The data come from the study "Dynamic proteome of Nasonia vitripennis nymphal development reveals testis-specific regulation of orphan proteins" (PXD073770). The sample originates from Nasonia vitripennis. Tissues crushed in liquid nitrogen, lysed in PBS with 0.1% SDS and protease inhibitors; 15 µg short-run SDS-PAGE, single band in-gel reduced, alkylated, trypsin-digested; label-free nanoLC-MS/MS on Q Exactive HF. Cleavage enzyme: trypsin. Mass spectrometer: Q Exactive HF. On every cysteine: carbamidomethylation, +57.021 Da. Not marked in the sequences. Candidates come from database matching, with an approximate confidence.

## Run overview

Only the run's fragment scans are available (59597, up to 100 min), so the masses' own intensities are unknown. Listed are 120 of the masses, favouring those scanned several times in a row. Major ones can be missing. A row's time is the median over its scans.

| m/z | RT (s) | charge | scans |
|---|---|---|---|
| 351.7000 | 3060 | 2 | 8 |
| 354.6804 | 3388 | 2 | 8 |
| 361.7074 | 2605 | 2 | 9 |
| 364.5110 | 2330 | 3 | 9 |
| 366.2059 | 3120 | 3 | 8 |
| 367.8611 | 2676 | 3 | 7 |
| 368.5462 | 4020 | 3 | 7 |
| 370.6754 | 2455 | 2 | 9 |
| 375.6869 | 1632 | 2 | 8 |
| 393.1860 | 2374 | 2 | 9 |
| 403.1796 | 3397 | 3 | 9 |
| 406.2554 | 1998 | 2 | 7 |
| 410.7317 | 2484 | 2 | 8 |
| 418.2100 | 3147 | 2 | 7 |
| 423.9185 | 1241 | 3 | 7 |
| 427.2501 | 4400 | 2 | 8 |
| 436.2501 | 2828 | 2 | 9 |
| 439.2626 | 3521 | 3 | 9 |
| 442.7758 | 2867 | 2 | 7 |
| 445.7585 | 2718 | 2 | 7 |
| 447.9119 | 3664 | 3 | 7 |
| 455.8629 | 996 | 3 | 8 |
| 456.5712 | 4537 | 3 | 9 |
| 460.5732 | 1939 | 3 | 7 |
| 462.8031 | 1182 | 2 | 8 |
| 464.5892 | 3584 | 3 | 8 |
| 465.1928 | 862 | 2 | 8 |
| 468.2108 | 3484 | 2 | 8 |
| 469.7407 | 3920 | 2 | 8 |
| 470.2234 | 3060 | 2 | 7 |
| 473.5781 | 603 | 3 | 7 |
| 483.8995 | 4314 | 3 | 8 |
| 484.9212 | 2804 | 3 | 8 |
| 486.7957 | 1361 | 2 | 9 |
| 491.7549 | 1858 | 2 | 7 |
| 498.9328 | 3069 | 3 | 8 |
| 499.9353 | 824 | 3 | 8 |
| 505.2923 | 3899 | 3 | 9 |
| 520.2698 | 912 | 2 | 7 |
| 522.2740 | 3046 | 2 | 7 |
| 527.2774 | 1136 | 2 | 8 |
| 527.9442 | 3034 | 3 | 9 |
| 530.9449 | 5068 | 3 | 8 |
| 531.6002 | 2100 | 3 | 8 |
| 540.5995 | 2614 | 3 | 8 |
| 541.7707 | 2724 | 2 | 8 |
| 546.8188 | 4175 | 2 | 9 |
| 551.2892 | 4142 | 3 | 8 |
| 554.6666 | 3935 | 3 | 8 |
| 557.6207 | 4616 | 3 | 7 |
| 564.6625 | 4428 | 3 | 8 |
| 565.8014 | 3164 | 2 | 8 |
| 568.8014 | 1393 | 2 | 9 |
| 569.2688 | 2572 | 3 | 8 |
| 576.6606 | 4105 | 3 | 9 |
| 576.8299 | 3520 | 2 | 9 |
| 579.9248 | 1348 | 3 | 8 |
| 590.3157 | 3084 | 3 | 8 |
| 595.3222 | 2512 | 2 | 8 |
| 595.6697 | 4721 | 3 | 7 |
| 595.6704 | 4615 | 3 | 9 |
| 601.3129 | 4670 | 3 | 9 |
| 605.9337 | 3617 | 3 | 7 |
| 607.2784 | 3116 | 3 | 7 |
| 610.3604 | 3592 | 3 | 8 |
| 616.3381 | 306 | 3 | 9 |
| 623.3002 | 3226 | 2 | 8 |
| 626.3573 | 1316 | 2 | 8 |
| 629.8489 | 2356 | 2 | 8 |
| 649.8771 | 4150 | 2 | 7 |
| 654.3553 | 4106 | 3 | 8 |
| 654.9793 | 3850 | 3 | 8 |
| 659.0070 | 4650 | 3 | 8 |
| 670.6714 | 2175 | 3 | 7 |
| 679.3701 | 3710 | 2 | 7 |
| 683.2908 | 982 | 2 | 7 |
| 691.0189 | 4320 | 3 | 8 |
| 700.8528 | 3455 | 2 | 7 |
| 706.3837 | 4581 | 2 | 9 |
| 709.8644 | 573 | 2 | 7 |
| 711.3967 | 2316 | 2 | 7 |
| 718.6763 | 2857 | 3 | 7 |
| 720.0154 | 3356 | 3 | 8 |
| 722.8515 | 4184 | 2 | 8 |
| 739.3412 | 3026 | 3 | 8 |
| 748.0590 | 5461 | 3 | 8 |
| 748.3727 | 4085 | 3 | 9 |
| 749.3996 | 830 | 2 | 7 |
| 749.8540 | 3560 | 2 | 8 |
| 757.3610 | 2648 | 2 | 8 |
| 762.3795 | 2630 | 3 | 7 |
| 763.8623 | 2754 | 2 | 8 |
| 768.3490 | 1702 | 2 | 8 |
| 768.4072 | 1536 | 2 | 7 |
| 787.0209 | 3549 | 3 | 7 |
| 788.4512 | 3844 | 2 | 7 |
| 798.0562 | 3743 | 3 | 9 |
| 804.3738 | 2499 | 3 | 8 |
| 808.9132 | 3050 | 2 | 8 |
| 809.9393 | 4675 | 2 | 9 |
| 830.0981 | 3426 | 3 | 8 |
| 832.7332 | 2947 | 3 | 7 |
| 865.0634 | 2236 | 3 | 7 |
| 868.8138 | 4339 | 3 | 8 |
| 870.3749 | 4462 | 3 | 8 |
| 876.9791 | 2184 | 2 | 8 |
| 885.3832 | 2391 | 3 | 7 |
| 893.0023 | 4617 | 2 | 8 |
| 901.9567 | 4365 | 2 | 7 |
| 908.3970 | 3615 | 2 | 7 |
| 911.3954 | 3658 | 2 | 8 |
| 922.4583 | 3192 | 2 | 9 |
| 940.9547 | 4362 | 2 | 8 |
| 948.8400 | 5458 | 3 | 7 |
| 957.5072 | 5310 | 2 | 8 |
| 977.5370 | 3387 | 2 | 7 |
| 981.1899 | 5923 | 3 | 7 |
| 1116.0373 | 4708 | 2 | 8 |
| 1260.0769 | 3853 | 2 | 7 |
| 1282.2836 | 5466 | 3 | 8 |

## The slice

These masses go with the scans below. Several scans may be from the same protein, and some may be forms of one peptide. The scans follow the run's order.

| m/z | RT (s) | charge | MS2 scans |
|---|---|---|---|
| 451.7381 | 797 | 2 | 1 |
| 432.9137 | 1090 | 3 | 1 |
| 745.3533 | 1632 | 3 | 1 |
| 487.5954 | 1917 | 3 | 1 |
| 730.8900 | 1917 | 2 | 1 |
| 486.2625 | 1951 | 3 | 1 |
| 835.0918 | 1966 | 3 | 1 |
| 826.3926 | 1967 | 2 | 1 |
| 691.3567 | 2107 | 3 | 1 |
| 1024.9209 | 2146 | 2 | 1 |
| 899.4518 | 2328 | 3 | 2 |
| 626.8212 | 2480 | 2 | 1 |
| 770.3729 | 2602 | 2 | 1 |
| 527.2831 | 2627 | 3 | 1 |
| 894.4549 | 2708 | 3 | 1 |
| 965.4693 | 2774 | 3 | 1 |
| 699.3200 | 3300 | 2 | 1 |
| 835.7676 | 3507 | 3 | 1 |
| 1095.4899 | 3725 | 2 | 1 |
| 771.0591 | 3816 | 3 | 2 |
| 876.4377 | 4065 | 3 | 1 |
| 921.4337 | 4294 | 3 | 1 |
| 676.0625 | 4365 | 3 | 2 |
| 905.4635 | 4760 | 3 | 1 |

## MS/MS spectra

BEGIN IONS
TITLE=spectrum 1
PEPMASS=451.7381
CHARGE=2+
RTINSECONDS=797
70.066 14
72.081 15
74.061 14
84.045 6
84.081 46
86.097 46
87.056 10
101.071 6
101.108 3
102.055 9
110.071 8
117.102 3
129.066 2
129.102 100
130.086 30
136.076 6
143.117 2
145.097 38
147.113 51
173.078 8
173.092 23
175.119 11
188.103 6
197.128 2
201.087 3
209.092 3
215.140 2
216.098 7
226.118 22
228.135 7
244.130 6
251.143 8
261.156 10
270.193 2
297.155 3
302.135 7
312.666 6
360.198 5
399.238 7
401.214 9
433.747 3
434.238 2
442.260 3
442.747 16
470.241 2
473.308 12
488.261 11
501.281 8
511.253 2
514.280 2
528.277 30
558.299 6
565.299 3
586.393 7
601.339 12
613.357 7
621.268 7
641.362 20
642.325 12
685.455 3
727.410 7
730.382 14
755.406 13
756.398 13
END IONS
Identified fragments: y1 = 175.119; y3 = 360.198; y4 = 488.261; y5 = 601.339; y6 = 730.382; y7++ = 401.214; b2 = 173.092; b3 = 302.135; a1 = 74.061; a2 = 145.097; E-H2O immonium = 84.045; L/I immonium = 86.097; N immonium = 87.056; Q immonium = 101.071; E immonium = 102.055
Sequence: TAELQNAR
Match probability: 0.99
Alternative assignments: none

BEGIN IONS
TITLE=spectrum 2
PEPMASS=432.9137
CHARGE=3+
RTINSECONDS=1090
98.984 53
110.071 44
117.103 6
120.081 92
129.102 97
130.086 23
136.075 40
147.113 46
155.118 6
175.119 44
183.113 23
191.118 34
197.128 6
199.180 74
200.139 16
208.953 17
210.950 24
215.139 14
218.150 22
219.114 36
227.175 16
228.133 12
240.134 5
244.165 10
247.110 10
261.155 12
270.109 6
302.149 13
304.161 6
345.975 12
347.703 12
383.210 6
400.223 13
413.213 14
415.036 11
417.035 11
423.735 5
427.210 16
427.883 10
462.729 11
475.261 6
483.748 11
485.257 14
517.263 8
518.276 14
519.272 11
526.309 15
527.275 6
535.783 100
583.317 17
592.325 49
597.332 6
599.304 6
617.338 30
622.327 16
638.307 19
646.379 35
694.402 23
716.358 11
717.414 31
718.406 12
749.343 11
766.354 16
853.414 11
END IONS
Identified fragments: y1 = 147.113; y2 = 218.150; y5 = 597.332; y8++ = 485.257; y9++ = 535.783; y10++ = 592.325; b2 = 227.175; y1-H2O = 129.102; y1-NH3 = 130.086; y2-H2O = 200.139; y10-H2O++ = 583.317; a2 = 199.180; H immonium = 110.071
Sequence: LLTSEREIHAK
Match probability: 0.99
Alternative assignments: none

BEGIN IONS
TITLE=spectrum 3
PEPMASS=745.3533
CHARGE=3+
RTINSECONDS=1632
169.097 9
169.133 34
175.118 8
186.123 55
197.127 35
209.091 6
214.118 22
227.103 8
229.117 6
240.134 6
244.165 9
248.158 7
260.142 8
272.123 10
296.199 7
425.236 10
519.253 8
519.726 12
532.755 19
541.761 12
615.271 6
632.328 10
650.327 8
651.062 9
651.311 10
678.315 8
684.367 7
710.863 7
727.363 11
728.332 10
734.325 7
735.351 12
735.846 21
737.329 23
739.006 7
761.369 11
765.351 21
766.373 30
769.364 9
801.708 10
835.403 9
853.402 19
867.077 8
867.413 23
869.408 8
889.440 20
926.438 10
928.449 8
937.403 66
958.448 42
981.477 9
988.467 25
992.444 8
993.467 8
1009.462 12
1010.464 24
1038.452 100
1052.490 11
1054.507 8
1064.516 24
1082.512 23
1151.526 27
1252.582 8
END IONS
Identified fragments: y5 = 650.327; y6 = 765.351; y8 = 937.403; y9 = 1038.452; y9++ = 519.726; y10 = 1151.526; y11 = 1252.582; y13++ = 734.325; y18++ = 1010.464; b2 = 214.118; b7 = 766.373; b8 = 853.402; b9 = 981.477; b10 = 1082.512; b10++ = 541.761; y4-NH3 = 519.253; y5-H2O = 632.328; y17-NH3++ = 958.448; b8-H2O = 835.403; b10-H2O = 1064.516; b10-H2O++ = 532.755; a2 = 186.123; prec-H2O+++ = 739.006
Sequence: NVSTHNISQTLTGDDNTCKK with an M+1 precursor
Match probability: 0.90
Alternative assignments: none

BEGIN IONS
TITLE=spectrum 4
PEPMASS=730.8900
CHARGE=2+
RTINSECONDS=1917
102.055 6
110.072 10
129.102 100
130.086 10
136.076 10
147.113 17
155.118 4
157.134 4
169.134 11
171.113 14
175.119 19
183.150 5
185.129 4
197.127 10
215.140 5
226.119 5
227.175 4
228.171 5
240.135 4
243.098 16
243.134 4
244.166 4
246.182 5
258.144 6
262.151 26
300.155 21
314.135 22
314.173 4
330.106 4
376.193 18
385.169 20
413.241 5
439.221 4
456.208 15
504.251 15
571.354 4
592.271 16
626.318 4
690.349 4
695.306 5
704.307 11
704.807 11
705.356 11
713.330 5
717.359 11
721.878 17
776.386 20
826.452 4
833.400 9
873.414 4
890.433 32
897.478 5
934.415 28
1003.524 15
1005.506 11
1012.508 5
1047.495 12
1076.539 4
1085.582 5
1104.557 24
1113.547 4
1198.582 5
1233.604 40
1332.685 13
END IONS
Identified fragments: y1 = 175.119; y3 = 376.193; y5 = 592.271; y6 = 705.356; y7 = 776.386; y8 = 890.433; y9 = 1003.524; y10 = 1104.557; y11 = 1233.604; y12 = 1332.685; b2 = 228.171; b5 = 571.354; b10 = 1085.582; y8-NH3 = 873.414; prec-H2O++ = 721.878; E immonium = 102.055
Sequence: KVETLNAITDSNR
Match probability: 0.99
Alternative assignments: none

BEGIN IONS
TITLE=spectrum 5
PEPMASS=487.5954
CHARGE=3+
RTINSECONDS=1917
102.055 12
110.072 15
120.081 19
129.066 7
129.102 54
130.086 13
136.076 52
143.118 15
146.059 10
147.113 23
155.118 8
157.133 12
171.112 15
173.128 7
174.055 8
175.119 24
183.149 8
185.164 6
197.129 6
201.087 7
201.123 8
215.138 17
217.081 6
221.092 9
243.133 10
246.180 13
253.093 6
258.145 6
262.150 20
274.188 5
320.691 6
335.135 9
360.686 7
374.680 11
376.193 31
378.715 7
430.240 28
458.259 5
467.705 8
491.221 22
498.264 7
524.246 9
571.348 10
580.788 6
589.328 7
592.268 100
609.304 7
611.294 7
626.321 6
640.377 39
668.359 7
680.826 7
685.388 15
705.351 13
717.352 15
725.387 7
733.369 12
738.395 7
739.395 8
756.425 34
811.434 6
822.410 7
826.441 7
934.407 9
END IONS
Same neutral mass as scan 4, at another charge and at about the same time. The peaks in common include that scan's b5, y1, y3, y5 and y6.
Identified fragments: y1 = 175.119; y3 = 376.193; y4 = 491.221; y5 = 592.268; y6 = 705.351; b4 = 458.259; b5 = 571.348; b6 = 685.388; b7 = 756.425; b7++ = 378.715; b6-NH3 = 668.359; b7-NH3 = 739.395; E immonium = 102.055
Sequence: KVETLNAITDSNR
Match probability: 0.99
Alternative assignments: none

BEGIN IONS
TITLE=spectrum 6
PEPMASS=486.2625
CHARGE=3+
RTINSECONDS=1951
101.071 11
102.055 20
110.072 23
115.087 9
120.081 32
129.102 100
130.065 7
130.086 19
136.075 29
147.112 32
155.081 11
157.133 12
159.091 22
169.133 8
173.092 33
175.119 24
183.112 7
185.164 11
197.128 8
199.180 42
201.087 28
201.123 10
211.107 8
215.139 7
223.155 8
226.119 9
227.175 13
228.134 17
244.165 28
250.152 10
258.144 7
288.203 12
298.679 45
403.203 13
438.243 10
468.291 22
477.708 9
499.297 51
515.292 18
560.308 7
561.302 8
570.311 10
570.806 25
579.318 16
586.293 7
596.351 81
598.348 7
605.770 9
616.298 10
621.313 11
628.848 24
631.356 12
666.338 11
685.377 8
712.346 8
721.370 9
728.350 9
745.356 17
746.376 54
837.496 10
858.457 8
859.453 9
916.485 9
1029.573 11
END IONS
Identified fragments: y1 = 147.112; y4 = 560.308; y7 = 916.485; y8 = 1029.573; y8++ = 515.292; y9++ = 579.318; y10++ = 628.848; b2 = 201.087; y1-H2O = 129.102; y1-NH3 = 130.086; y2-H2O = 258.144; y9-H2O++ = 570.311; y9-NH3++ = 570.806; a2 = 173.092; Q immonium = 101.071; E immonium = 102.055
Sequence: AEVQLENLRQEK
Match probability: 0.99
Alternative assignments: none

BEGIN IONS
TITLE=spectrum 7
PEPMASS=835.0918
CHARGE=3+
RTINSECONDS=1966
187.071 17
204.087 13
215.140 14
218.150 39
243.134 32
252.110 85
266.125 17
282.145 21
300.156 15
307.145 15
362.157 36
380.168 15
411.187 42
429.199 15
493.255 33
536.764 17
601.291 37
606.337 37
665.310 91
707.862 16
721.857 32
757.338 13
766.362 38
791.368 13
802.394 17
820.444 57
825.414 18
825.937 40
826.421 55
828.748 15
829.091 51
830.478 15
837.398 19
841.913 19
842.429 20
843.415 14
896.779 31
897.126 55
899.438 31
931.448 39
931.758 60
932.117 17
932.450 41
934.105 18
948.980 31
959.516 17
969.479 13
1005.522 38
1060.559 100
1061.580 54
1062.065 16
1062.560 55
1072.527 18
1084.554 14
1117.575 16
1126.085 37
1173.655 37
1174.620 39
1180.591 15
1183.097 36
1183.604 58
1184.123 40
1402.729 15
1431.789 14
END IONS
Identified fragments: y2 = 218.150; y7 = 830.478; y8 = 959.516; y9 = 1060.559; y10 = 1173.655; y14++ = 841.913; y15++ = 899.438; y16++ = 948.980; y17++ = 1005.522; y18++ = 1062.065; y19++ = 1126.085; y20++ = 1183.097; b2 = 252.110; b3 = 380.168; b4 = 493.255; b5 = 606.337; b7 = 820.444; b9 = 1072.527; b9++ = 536.764; b10++ = 601.291; b11++ = 665.310; b12++ = 721.857; y19-NH3++ = 1117.575; b3-H2O = 362.157; prec-H2O+++ = 828.748; prec-NH3+++ = 829.091; internal-IT = 215.140; y18++ 13C = 1062.560; y20++ 13C = 1183.604
Sequence: HNQIIVDHDEQITEKENQIAK with an M+1 precursor
Match probability: 0.99
Alternative assignments: none

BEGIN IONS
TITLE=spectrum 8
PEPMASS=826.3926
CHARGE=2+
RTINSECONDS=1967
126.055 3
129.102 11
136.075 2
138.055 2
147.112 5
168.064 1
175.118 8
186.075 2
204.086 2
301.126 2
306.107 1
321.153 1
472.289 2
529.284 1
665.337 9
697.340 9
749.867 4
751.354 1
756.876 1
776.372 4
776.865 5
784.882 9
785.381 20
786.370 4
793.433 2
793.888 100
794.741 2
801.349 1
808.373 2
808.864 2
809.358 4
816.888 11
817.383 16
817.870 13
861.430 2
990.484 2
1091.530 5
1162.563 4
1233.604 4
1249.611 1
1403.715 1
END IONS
Identified fragments: y1 = 175.118; y4 = 472.289; y9 = 861.430; y10 = 990.484; y11 = 1091.530; y12 = 1162.563; y13 = 1233.604; y15 = 1403.715; b3 = 306.107; y14-NH3++ = 665.337; prec-H2O++ = 817.383
Sequence: TM(ox)GLAATESGSSAPTVR
Match probability: 0.90
Alternative assignments: none

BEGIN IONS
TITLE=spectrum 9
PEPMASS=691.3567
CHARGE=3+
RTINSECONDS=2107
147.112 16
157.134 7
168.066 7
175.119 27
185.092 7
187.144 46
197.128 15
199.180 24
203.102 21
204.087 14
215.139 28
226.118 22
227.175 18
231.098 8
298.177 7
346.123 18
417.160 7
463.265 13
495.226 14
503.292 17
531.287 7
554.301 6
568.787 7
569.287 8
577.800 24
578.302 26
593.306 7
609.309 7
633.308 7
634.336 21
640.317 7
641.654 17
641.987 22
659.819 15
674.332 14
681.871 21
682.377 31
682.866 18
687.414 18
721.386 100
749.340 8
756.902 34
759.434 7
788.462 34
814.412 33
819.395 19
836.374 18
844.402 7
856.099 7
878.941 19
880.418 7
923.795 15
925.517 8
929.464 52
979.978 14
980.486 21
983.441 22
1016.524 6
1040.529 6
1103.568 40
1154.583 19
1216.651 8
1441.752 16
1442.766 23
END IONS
Identified fragments: y1 = 147.112; y6 = 759.434; y8 = 1016.524; y9 = 1103.568; y10 = 1216.651; y12 = 1441.752; y12++ = 721.386; y13++ = 756.902; y14++ = 814.412; y15++ = 878.941; y16++ = 929.464; y17++ = 979.978; b2 = 215.139; b2-H2O = 197.128; b3-H2O = 298.177; a2 = 187.144; internal-TED = 346.123; internal-TEDA = 417.160; y17++ 13C = 980.486; y12 13C = 1442.766
Sequence: ITTEDAPQISQEKENQLK
Match probability: 0.99
Alternative assignments: none

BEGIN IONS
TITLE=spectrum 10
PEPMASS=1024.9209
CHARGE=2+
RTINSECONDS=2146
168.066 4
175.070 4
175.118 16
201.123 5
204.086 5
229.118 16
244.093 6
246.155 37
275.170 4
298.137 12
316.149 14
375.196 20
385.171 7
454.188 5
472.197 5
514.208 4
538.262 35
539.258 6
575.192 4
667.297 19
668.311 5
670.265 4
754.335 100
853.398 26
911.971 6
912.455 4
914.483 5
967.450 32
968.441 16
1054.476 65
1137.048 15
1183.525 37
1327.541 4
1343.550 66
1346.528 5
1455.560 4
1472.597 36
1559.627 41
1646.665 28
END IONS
Identified fragments: y1 = 175.118; y2 = 246.155; y3 = 375.196; y4 = 538.262; y5 = 667.297; y6 = 754.335; y7 = 853.398; y8 = 967.450; y9 = 1054.476; y10 = 1183.525; y11 = 1343.550; y12 = 1472.597; y13 = 1559.627; y14 = 1646.665; b2 = 229.118; b3 = 316.149; y12-NH3 = 1455.560; b3-H2O = 298.137; b4-H2O = 385.171; b5-H2O = 472.197; a2 = 201.123; internal-SS = 175.070
Sequence: LDSSSSECESNVSEYEAR
Match probability: 0.99
Alternative assignments: none

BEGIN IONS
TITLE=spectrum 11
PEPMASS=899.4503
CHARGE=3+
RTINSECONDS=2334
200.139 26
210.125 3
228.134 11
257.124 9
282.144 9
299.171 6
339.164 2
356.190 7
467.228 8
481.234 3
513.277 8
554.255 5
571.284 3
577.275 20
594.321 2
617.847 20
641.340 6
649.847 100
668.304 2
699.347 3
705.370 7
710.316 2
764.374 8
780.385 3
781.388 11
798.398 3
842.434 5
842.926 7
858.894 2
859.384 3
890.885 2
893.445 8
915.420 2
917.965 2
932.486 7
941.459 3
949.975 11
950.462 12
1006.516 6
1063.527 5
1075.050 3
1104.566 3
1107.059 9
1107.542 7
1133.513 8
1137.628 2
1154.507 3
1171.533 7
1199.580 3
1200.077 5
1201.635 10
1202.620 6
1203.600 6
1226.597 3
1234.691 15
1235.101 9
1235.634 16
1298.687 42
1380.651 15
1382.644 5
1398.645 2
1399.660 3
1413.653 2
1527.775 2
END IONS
Identified fragments: y5 = 577.275; y6 = 705.370; y8 = 932.486; y10 = 1104.566; y11 = 1201.635; y12 = 1298.687; y12++ = 649.847; y14 = 1527.775; y14++ = 764.374; y16++ = 842.434; y18++ = 949.975; y19++ = 1006.516; y20++ = 1063.527; y21++ = 1107.059; y23++ = 1199.580; y24++ = 1235.101; b2 = 228.134; b3 = 299.171; b4 = 356.190; b6 = 571.284; b8 = 798.398; b14 = 1398.645; y5-CH4SO = 513.277; y11-CH4SO = 1137.628; y12-CH4SO = 1234.691; y12-CH4SO++ = 617.847; y12-NH3++ = 641.340; y18-NH3++ = 941.459; y21-CH4SO++ = 1075.050; y24-NH3++ = 1226.597; b2-H2O = 210.125; b3-NH3 = 282.144; b4-NH3 = 339.164; b5-NH3 = 467.228; b6-NH3 = 554.255; b7-NH3 = 668.304; b8-H2O = 780.385; b8-NH3 = 781.388; b14-H2O = 1380.651; a2 = 200.139; prec-H2O+++ = 893.445; internal-AGQ = 257.124; internal-PPTANI = 594.321; y23++ 13C = 1200.077; b14 13C = 1399.660
Sequence: QVAGQSNINTGVNDPPTANIKPM(ox)SAR
Match probability: 0.99
Alternative assignments: none

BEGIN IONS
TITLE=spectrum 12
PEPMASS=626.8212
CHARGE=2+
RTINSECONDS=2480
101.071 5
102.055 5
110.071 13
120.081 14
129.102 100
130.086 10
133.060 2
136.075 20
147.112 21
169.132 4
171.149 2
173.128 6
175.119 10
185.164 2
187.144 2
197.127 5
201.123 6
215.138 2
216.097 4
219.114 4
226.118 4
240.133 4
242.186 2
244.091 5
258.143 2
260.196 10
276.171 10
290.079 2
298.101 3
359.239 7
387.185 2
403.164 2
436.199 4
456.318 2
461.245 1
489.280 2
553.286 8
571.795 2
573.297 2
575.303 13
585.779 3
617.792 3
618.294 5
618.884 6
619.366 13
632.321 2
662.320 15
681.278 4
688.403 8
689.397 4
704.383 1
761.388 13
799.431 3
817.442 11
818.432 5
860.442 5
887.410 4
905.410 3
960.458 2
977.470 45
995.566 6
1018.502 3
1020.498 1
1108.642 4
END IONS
Identified fragments: y1 = 175.119; y3 = 359.239; y6 = 688.403; y7 = 817.442; y8 = 977.470; y9++ = 553.286; b2 = 276.171; b3 = 436.199; y7-H2O = 799.431; y8-NH3 = 960.458; internal-CEI = 403.164; E immonium = 102.055; F immonium = 120.081
Sequence: FKCEITDLAR
Match probability: 0.99
Alternative assignments: none

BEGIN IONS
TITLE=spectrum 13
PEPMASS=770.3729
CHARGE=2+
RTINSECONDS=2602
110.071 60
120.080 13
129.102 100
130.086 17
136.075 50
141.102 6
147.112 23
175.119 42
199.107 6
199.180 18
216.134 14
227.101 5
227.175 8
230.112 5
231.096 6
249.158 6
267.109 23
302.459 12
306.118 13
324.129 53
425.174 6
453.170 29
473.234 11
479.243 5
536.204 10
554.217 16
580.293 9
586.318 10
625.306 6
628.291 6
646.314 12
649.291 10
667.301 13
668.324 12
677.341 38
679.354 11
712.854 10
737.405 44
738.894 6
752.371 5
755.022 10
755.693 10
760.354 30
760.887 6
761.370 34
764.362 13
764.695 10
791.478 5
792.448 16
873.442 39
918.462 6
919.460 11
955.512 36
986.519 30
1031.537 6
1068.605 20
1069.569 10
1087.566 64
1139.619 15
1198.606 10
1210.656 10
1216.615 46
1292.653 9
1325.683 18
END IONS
Identified fragments: y1 = 175.119; y5 = 646.314; y6 = 760.354; y7 = 873.442; y8 = 986.519; y9 = 1087.566; y10 = 1216.615; y11++ = 677.341; y12++ = 712.854; b3 = 324.129; b4 = 453.170; b5 = 554.217; b6 = 667.301; y5-H2O = 628.291; y9-H2O = 1069.569; y10-H2O = 1198.606; y11-H2O++ = 668.324; b3-H2O = 306.118; b5-H2O = 536.204; b6-H2O = 649.291; a4 = 425.174; prec-H2O++ = 761.370; internal-LL-CO = 199.180; internal-LL = 227.175; internal-ET = 231.096; internal-HE = 267.109; H immonium = 110.071
Sequence: DAHETLLNNEIDR
Match probability: 0.99
Alternative assignments: none
Probable co-eluting peptide: SKDAAIYLVTSSASK, 2+, precursor 770.91. Ions: y1 = 147.112; b2 = 216.134; b5 = 473.234; y5 = 479.243; y6 = 580.293; b6 = 586.318; y7 = 679.354; y8 = 792.448; y11 = 1139.619; y12 = 1210.656; y13 = 1325.683

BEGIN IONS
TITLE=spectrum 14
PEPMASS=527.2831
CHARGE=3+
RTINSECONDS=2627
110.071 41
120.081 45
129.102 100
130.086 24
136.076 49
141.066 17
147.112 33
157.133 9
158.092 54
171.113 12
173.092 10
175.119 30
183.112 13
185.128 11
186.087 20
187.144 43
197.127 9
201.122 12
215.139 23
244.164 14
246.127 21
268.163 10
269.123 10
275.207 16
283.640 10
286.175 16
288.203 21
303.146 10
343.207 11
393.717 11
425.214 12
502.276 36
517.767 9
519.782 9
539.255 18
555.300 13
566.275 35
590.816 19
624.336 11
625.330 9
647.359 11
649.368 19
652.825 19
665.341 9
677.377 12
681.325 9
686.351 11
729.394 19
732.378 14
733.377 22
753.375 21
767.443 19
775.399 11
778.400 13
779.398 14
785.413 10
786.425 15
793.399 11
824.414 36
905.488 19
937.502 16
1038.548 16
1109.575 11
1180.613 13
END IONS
Identified fragments: y1 = 147.112; y5 = 624.336; y6 = 753.375; y7 = 824.414; y8 = 937.502; y9 = 1038.548; y9++ = 519.782; y10 = 1109.575; y10++ = 555.300; y11 = 1180.613; y11++ = 590.816; y12++ = 647.359; b2 = 186.087; y1-H2O = 129.102; y1-NH3 = 130.086; y2-NH3 = 201.122; b3-H2O = 269.123; b7-H2O = 625.330; a2 = 158.092; internal-ATL-H2O = 268.163; internal-ATL = 286.175; Y immonium = 136.076
Sequence: NATLAATLAEDKYAK
Match probability: 0.99
Alternative assignments: none

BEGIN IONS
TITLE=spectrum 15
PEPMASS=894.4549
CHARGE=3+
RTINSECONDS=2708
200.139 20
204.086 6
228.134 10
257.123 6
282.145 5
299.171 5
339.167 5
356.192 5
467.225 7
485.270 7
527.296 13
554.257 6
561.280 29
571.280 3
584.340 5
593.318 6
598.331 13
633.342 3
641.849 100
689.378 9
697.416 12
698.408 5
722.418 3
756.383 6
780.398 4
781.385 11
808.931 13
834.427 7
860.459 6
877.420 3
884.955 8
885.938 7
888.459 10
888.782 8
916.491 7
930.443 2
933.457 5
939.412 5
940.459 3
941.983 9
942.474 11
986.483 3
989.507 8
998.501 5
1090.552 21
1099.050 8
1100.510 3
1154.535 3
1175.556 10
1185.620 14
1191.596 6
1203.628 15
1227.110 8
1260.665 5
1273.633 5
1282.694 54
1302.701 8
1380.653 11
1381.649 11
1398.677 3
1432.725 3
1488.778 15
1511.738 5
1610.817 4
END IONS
Identified fragments: y5 = 561.280; y6 = 689.378; y8 = 916.491; y11 = 1185.620; y11++ = 593.318; y12 = 1282.694; y12++ = 641.849; y14 = 1511.738; y14++ = 756.383; y15 = 1610.817; y16++ = 834.427; y17++ = 884.955; y18++ = 941.983; y19++ = 998.501; y21++ = 1099.050; y23++ = 1191.596; y24++ = 1227.110; b2 = 228.134; b3 = 299.171; b4 = 356.192; b6 = 571.280; b14 = 1398.677; y9-H2O++ = 485.270; y12-NH3++ = 633.342; y18-NH3++ = 933.457; y19-H2O++ = 989.507; y21-NH3++ = 1090.552; b3-NH3 = 282.145; b4-NH3 = 339.167; b5-NH3 = 467.225; b6-NH3 = 554.257; b8-H2O = 780.398; b8-NH3 = 781.385; b14-H2O = 1380.653; b14-NH3 = 1381.649; a2 = 200.139; prec-NH3+++ = 888.459; internal-AGQ = 257.123
Sequence: QVAGQSNINTGVNDPPTANIKPMSAR with an M+1 precursor
Match probability: 0.99
Alternative assignments: none

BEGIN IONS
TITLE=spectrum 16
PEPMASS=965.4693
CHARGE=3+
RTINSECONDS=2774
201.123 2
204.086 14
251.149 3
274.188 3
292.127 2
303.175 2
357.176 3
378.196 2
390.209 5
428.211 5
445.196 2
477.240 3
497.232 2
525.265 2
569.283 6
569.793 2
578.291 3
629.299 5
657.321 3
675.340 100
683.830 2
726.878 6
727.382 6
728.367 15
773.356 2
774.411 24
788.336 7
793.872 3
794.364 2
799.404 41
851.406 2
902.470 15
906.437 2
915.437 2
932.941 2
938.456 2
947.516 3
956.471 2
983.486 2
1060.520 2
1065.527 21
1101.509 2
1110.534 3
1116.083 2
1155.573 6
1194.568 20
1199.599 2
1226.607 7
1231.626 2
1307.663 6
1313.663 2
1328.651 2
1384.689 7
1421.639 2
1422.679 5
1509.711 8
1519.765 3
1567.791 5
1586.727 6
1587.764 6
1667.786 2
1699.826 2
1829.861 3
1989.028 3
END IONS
Identified fragments: y2 = 303.175; y3 = 390.209; y4 = 477.240; y5 = 578.291; y6 = 675.340; y7 = 774.411; y8 = 902.470; y9 = 1065.527; y10 = 1194.568; y11 = 1307.663; y12 = 1422.679; y13 = 1509.711; y15 = 1667.786; b5 = 629.299; b6 = 728.367; b7 = 799.404; b9 = 983.486; b11 = 1155.573; b12 = 1226.607; b13 = 1313.663; b13++ = 657.321; b14 = 1384.689; b16 = 1586.727; b16++ = 793.872; b17 = 1699.826; b11-H2O++ = 569.283; b14-H2O++ = 683.830; b18-NH3++ = 906.437; b21-NH3++ = 1101.509; internal-YQ = 292.127; internal-QEV = 357.176; internal-QEVA = 428.211
Sequence: SRQQEVAPSTAASASDIEYQVPTSSQR with an M+1 precursor
Match probability: 0.99
Alternative assignments: none

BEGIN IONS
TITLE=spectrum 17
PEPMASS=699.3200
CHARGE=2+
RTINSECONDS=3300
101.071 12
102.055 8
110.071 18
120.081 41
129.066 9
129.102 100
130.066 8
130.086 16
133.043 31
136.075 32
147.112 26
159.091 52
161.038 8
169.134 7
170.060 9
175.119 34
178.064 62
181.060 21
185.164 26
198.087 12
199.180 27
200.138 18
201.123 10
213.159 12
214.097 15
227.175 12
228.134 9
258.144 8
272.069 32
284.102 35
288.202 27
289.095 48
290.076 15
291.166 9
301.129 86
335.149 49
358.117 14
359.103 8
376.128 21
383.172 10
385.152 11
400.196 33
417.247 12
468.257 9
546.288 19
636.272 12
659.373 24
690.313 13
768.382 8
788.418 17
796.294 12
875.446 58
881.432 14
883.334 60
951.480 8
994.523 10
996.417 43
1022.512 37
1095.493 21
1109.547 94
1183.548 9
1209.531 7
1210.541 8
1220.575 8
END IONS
Identified fragments: y1 = 175.119; y2 = 288.202; y3 = 417.247; y4 = 546.288; y5 = 659.373; y6 = 788.418; y7 = 875.446; y8 = 1022.512; y9 = 1109.547; b2 = 289.095; b3 = 376.128; y10-NH3 = 1220.575; b2-NH3 = 272.069; b3-H2O = 358.117; b3-NH3 = 359.103; a1 = 133.043; prec-H2O++ = 690.313; Q immonium = 101.071; E immonium = 102.055; F immonium = 120.081
Sequence: CQSFSEIEEIR
Match probability: 0.99
Alternative assignments: none

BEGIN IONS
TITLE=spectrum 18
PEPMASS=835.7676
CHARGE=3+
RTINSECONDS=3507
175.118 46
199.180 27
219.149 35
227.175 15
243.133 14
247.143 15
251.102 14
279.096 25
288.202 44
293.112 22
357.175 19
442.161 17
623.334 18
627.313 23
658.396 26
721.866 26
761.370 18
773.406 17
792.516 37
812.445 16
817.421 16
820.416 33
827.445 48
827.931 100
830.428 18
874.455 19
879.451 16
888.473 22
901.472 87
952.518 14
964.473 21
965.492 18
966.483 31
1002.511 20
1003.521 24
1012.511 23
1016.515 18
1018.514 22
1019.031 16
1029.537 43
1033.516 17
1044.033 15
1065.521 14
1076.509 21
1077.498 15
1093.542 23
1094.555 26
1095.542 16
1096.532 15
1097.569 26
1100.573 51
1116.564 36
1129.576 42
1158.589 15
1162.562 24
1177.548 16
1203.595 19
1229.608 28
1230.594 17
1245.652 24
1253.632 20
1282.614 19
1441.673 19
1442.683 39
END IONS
Identified fragments: y1 = 175.118; y6 = 761.370; y7 = 874.455; y8 = 1002.511; y9 = 1116.564; y10 = 1253.632; y10++ = 627.313; y17++ = 1018.514; b2 = 243.133; b3 = 357.175; y15-NH3++ = 888.473; y16-NH3++ = 952.518; y8 13C = 1003.521
Sequence: LENLDKQNAILHNQIQELSER
Match probability: 0.90
Alternative assignments: none

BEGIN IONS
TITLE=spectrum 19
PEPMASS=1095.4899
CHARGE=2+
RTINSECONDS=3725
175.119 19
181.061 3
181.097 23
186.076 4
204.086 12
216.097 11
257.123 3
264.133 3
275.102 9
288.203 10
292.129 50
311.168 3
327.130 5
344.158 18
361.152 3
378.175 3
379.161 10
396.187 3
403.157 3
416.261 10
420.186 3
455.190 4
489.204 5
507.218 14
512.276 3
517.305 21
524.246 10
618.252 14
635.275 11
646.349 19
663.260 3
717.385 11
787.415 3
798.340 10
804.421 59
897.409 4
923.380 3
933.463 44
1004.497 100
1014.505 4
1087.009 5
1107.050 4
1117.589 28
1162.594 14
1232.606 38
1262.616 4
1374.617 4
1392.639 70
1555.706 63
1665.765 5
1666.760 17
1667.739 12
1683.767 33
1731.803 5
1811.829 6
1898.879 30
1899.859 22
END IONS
Identified fragments: y1 = 175.119; y2 = 288.203; y3 = 416.261; y4 = 517.305; y5 = 646.349; y6 = 717.385; y7 = 804.421; y8 = 933.463; y9 = 1004.497; y10 = 1117.589; y11 = 1232.606; y12 = 1392.639; y13 = 1555.706; y14 = 1683.767; y15 = 1811.829; b2 = 292.129; b3 = 379.161; b4 = 507.218; b5 = 635.275; b6 = 798.340; y12-H2O = 1374.617; y14-H2O = 1665.765; y15-H2O++ = 897.409; b2-NH3 = 275.102; b3-H2O = 361.152; b4-H2O = 489.204; b5-NH3 = 618.252; a2 = 264.133; internal-QS = 216.097; internal-QQ = 257.123; internal-QSQ = 344.158; internal-QQY = 420.186
Sequence: YQSQQYCDIAESAETQLR
Match probability: 0.99
Alternative assignments: none

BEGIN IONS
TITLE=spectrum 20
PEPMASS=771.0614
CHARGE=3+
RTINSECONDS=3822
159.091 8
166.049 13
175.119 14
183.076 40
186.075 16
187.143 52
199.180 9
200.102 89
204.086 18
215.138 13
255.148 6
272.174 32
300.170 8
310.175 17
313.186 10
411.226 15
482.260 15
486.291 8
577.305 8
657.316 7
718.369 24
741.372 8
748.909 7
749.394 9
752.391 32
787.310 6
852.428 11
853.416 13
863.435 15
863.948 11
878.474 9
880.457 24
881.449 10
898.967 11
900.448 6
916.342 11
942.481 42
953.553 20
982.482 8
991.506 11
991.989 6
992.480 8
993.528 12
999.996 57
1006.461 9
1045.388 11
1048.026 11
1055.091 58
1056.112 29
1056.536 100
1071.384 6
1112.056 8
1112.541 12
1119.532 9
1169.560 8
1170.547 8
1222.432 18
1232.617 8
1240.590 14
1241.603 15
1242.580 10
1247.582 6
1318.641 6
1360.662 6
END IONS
Identified fragments: y2 = 310.175; y3 = 411.226; y4 = 482.260; y7 = 752.391; y8 = 880.457; y9 = 993.528; y13++ = 748.909; y16++ = 898.967; y17++ = 942.481; y18++ = 999.996; y19++ = 1056.536; b2 = 200.102; b3 = 313.186; b12 = 1318.641; y19-NH3++ = 1048.026; y20-NH3++ = 1112.056; b2-NH3 = 183.076
Sequence: AQLDSANDRFSLLQGNVATYK
Match probability: 0.99
Alternative assignments: none

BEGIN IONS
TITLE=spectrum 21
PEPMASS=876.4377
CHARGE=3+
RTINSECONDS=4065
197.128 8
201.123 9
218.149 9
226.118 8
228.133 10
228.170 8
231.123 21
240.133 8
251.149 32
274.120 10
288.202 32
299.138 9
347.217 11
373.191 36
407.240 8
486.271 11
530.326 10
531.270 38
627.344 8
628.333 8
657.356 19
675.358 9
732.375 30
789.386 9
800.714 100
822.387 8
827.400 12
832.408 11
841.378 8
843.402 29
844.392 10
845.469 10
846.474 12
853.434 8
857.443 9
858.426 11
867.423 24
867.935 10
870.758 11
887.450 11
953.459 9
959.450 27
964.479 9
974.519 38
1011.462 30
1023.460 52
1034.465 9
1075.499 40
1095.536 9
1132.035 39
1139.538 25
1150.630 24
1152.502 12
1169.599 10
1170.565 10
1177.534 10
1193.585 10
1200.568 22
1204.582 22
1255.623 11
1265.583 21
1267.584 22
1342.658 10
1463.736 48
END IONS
Identified fragments: y2 = 288.202; y4 = 530.326; y7 = 845.469; y8 = 974.519; y11 = 1255.623; y12 = 1342.658; y15++ = 832.408; y17++ = 953.459; y19++ = 1075.499; y20++ = 1132.035; y21++ = 1200.568; y21+++ = 800.714; b2 = 228.170; b15++ = 827.400; b21++ = 1170.565; y5-H2O = 627.344; y5-NH3 = 628.333; b3-H2O = 347.217; prec-NH3+++ = 870.758
Sequence: VKHLEDELSSFSSGHELSDLELR
Match probability: 0.99
Alternative assignments: none

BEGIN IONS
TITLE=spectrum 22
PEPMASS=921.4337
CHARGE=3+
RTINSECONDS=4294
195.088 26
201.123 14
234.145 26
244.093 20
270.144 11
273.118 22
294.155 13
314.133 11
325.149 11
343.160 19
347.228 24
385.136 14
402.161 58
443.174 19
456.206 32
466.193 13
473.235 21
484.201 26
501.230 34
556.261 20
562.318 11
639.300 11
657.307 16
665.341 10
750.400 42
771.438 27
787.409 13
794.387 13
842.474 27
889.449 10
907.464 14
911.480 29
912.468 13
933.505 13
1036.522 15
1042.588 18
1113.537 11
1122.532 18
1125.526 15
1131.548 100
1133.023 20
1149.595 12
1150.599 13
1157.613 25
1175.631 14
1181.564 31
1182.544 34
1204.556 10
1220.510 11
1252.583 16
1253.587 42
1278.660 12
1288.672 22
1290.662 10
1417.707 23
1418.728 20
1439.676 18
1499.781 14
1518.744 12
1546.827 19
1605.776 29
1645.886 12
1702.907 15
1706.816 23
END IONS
Identified fragments: y2 = 234.145; y3 = 347.228; y7 = 771.438; y8 = 842.474; y10 = 1042.588; y11 = 1157.613; y12 = 1288.672; y13 = 1417.707; y14 = 1518.744; y15 = 1605.776; y16 = 1706.816; y21++ = 1131.548; b3 = 273.118; b4 = 402.161; b5 = 501.230; y15-H2O++ = 794.387; y21-H2O++ = 1122.532; b4-NH3 = 385.136; b5-NH3 = 484.201; a5 = 473.235; internal-SL = 201.123; internal-NE = 244.093; internal-PTD = 314.133; internal-NEV-H2O = 325.149; internal-NEV = 343.160; internal-PTDE = 443.174; internal-PTDEL = 556.261; internal-PTDELT = 657.307
Sequence: TGNEVPTDELTSTEMDSLASSHIISK
Match probability: 0.90
Alternative assignments: none

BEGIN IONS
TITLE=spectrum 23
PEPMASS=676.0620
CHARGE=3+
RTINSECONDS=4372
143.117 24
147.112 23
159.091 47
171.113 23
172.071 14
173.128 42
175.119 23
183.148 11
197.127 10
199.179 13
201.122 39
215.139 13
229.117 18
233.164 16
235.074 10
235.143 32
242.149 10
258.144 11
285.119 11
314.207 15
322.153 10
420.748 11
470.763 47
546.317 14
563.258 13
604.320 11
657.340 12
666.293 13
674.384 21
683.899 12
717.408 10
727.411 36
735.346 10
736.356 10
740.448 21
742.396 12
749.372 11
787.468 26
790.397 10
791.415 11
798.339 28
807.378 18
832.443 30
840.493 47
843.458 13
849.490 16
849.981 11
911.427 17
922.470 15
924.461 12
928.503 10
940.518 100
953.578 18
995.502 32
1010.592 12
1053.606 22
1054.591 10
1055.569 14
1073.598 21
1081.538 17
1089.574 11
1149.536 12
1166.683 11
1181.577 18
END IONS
Identified fragments: y1 = 147.112; y6 = 546.317; y7 = 674.384; y8 = 787.468; y11 = 1073.598; b6 = 727.411; b7 = 840.493; b7++ = 420.748; b8 = 953.578; b9 = 1010.592; b18++ = 940.518; y2-NH3 = 201.122; y11-H2O = 1055.569; internal-AVA = 242.149; internal-SAV = 258.144
Sequence: LRTELNLLGTQLQSAVAAK
Match probability: 0.90
Alternative assignments: none
Probable co-eluting peptide: VAWYDIDTLQK, 2+, precursor 676.35. Ions: b2 = 171.113; y6 = 717.408; y7 = 832.443; y8 = 995.502; y9 = 1181.577

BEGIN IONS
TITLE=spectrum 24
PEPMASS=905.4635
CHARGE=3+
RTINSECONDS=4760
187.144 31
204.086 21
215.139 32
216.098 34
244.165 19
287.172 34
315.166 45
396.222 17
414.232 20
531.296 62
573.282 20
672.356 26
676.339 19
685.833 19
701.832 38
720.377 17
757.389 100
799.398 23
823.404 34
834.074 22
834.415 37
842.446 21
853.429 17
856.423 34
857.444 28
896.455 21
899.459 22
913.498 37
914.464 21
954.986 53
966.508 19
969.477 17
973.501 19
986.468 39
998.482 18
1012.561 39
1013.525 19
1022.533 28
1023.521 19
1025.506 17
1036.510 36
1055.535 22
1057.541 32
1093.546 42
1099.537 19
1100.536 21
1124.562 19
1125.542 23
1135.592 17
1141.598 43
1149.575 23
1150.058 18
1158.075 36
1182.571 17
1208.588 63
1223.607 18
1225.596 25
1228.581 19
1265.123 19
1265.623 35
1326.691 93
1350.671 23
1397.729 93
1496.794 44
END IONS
Identified fragments: y9 = 1022.533; y10 = 1135.592; y17++ = 954.986; y18++ = 1036.510; y19++ = 1093.546; y20++ = 1158.075; y21++ = 1208.588; y22++ = 1265.123; prec-NH3+++ = 899.459; y22++ 13C = 1265.623
Sequence: LALTENYTSELQSQLGESRGELFK with an M+1 precursor
Match probability: 0.90
Alternative assignments: none

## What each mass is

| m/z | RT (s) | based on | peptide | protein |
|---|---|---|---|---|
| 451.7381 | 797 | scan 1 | TAELQNAR | Nucleoprotein TPR (A0A7M7PX75) |
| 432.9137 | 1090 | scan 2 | LLTSEREIHAK | Nucleoprotein TPR (A0A7M7PX75) |
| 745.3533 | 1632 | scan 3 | NVSTHNISQTLTGDDNTCKK with an M+1 precursor | Nucleoprotein TPR (A0A7M7PX75) |
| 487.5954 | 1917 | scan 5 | KVETLNAITDSNR | Nucleoprotein TPR (A0A7M7PX75) |
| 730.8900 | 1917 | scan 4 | KVETLNAITDSNR | Nucleoprotein TPR (A0A7M7PX75) |
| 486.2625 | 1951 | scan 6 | AEVQLENLRQEK | Nucleoprotein TPR (A0A7M7PX75) |
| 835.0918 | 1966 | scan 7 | HNQIIVDHDEQITEKENQIAK with an M+1 precursor | Nucleoprotein TPR (A0A7M7PX75) |
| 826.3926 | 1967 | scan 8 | TM(ox)GLAATESGSSAPTVR | Nucleoprotein TPR (A0A7M7PX75) |
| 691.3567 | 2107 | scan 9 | ITTEDAPQISQEKENQLK | Nucleoprotein TPR (A0A7M7PX75) |
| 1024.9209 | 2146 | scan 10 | LDSSSSECESNVSEYEAR | Nucleoprotein TPR (A0A7M7PX75) |
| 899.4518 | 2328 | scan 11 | QVAGQSNINTGVNDPPTANIKPM(ox)SAR | Nucleoprotein TPR (A0A7M7PX75) |
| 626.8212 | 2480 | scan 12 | FKCEITDLAR | Nucleoprotein TPR (A0A7M7PX75) |
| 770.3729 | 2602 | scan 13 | DAHETLLNNEIDR | Nucleoprotein TPR (A0A7M7PX75) |
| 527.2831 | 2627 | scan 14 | NATLAATLAEDKYAK | Nucleoprotein TPR (A0A7M7PX75) |
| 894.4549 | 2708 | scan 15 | QVAGQSNINTGVNDPPTANIKPMSAR with an M+1 precursor | Nucleoprotein TPR (A0A7M7PX75) |
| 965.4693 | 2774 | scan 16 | SRQQEVAPSTAASASDIEYQVPTSSQR with an M+1 precursor | Nucleoprotein TPR (A0A7M7PX75) |
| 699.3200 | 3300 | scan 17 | CQSFSEIEEIR | Nucleoprotein TPR (A0A7M7PX75) |
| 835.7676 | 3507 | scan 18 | LENLDKQNAILHNQIQELSER | Nucleoprotein TPR (A0A7M7PX75) |
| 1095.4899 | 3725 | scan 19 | YQSQQYCDIAESAETQLR | Nucleoprotein TPR (A0A7M7PX75) |
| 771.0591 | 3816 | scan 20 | AQLDSANDRFSLLQGNVATYK | Nucleoprotein TPR (A0A7M7PX75) |
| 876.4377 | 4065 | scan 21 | VKHLEDELSSFSSGHELSDLELR | Nucleoprotein TPR (A0A7M7PX75) |
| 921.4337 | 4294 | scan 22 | TGNEVPTDELTSTEMDSLASSHIISK | Nucleoprotein TPR (A0A7M7PX75) |
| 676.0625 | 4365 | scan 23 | LRTELNLLGTQLQSAVAAK | Nucleoprotein TPR (A0A7M7PX75) |
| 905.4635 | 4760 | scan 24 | LALTENYTSELQSQLGESRGELFK with an M+1 precursor | Nucleoprotein TPR (A0A7M7PX75) |

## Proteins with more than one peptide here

- Scans 1, 2, 3, 4, 5, 6, 7, 8, 9, 10, 11, 12, 13, 14, 15, 16, 17, 18, 19, 20, 21, 22, 23 and 24: 22 peptides of Nucleoprotein TPR (A0A7M7PX75). These scans cover residues 82-105, 148-177, 212-219, 335-355, 493-502, 516-541, 694-706, 723-743, 784-795, 924-943, 970-987, 1018-1040, 1069-1083, 1148-1168, 1278-1290, 1380-1390, 1510-1527, 1612-1629, 1668-1693, 1880-1906 and 2268-2284 of its 2352 residues.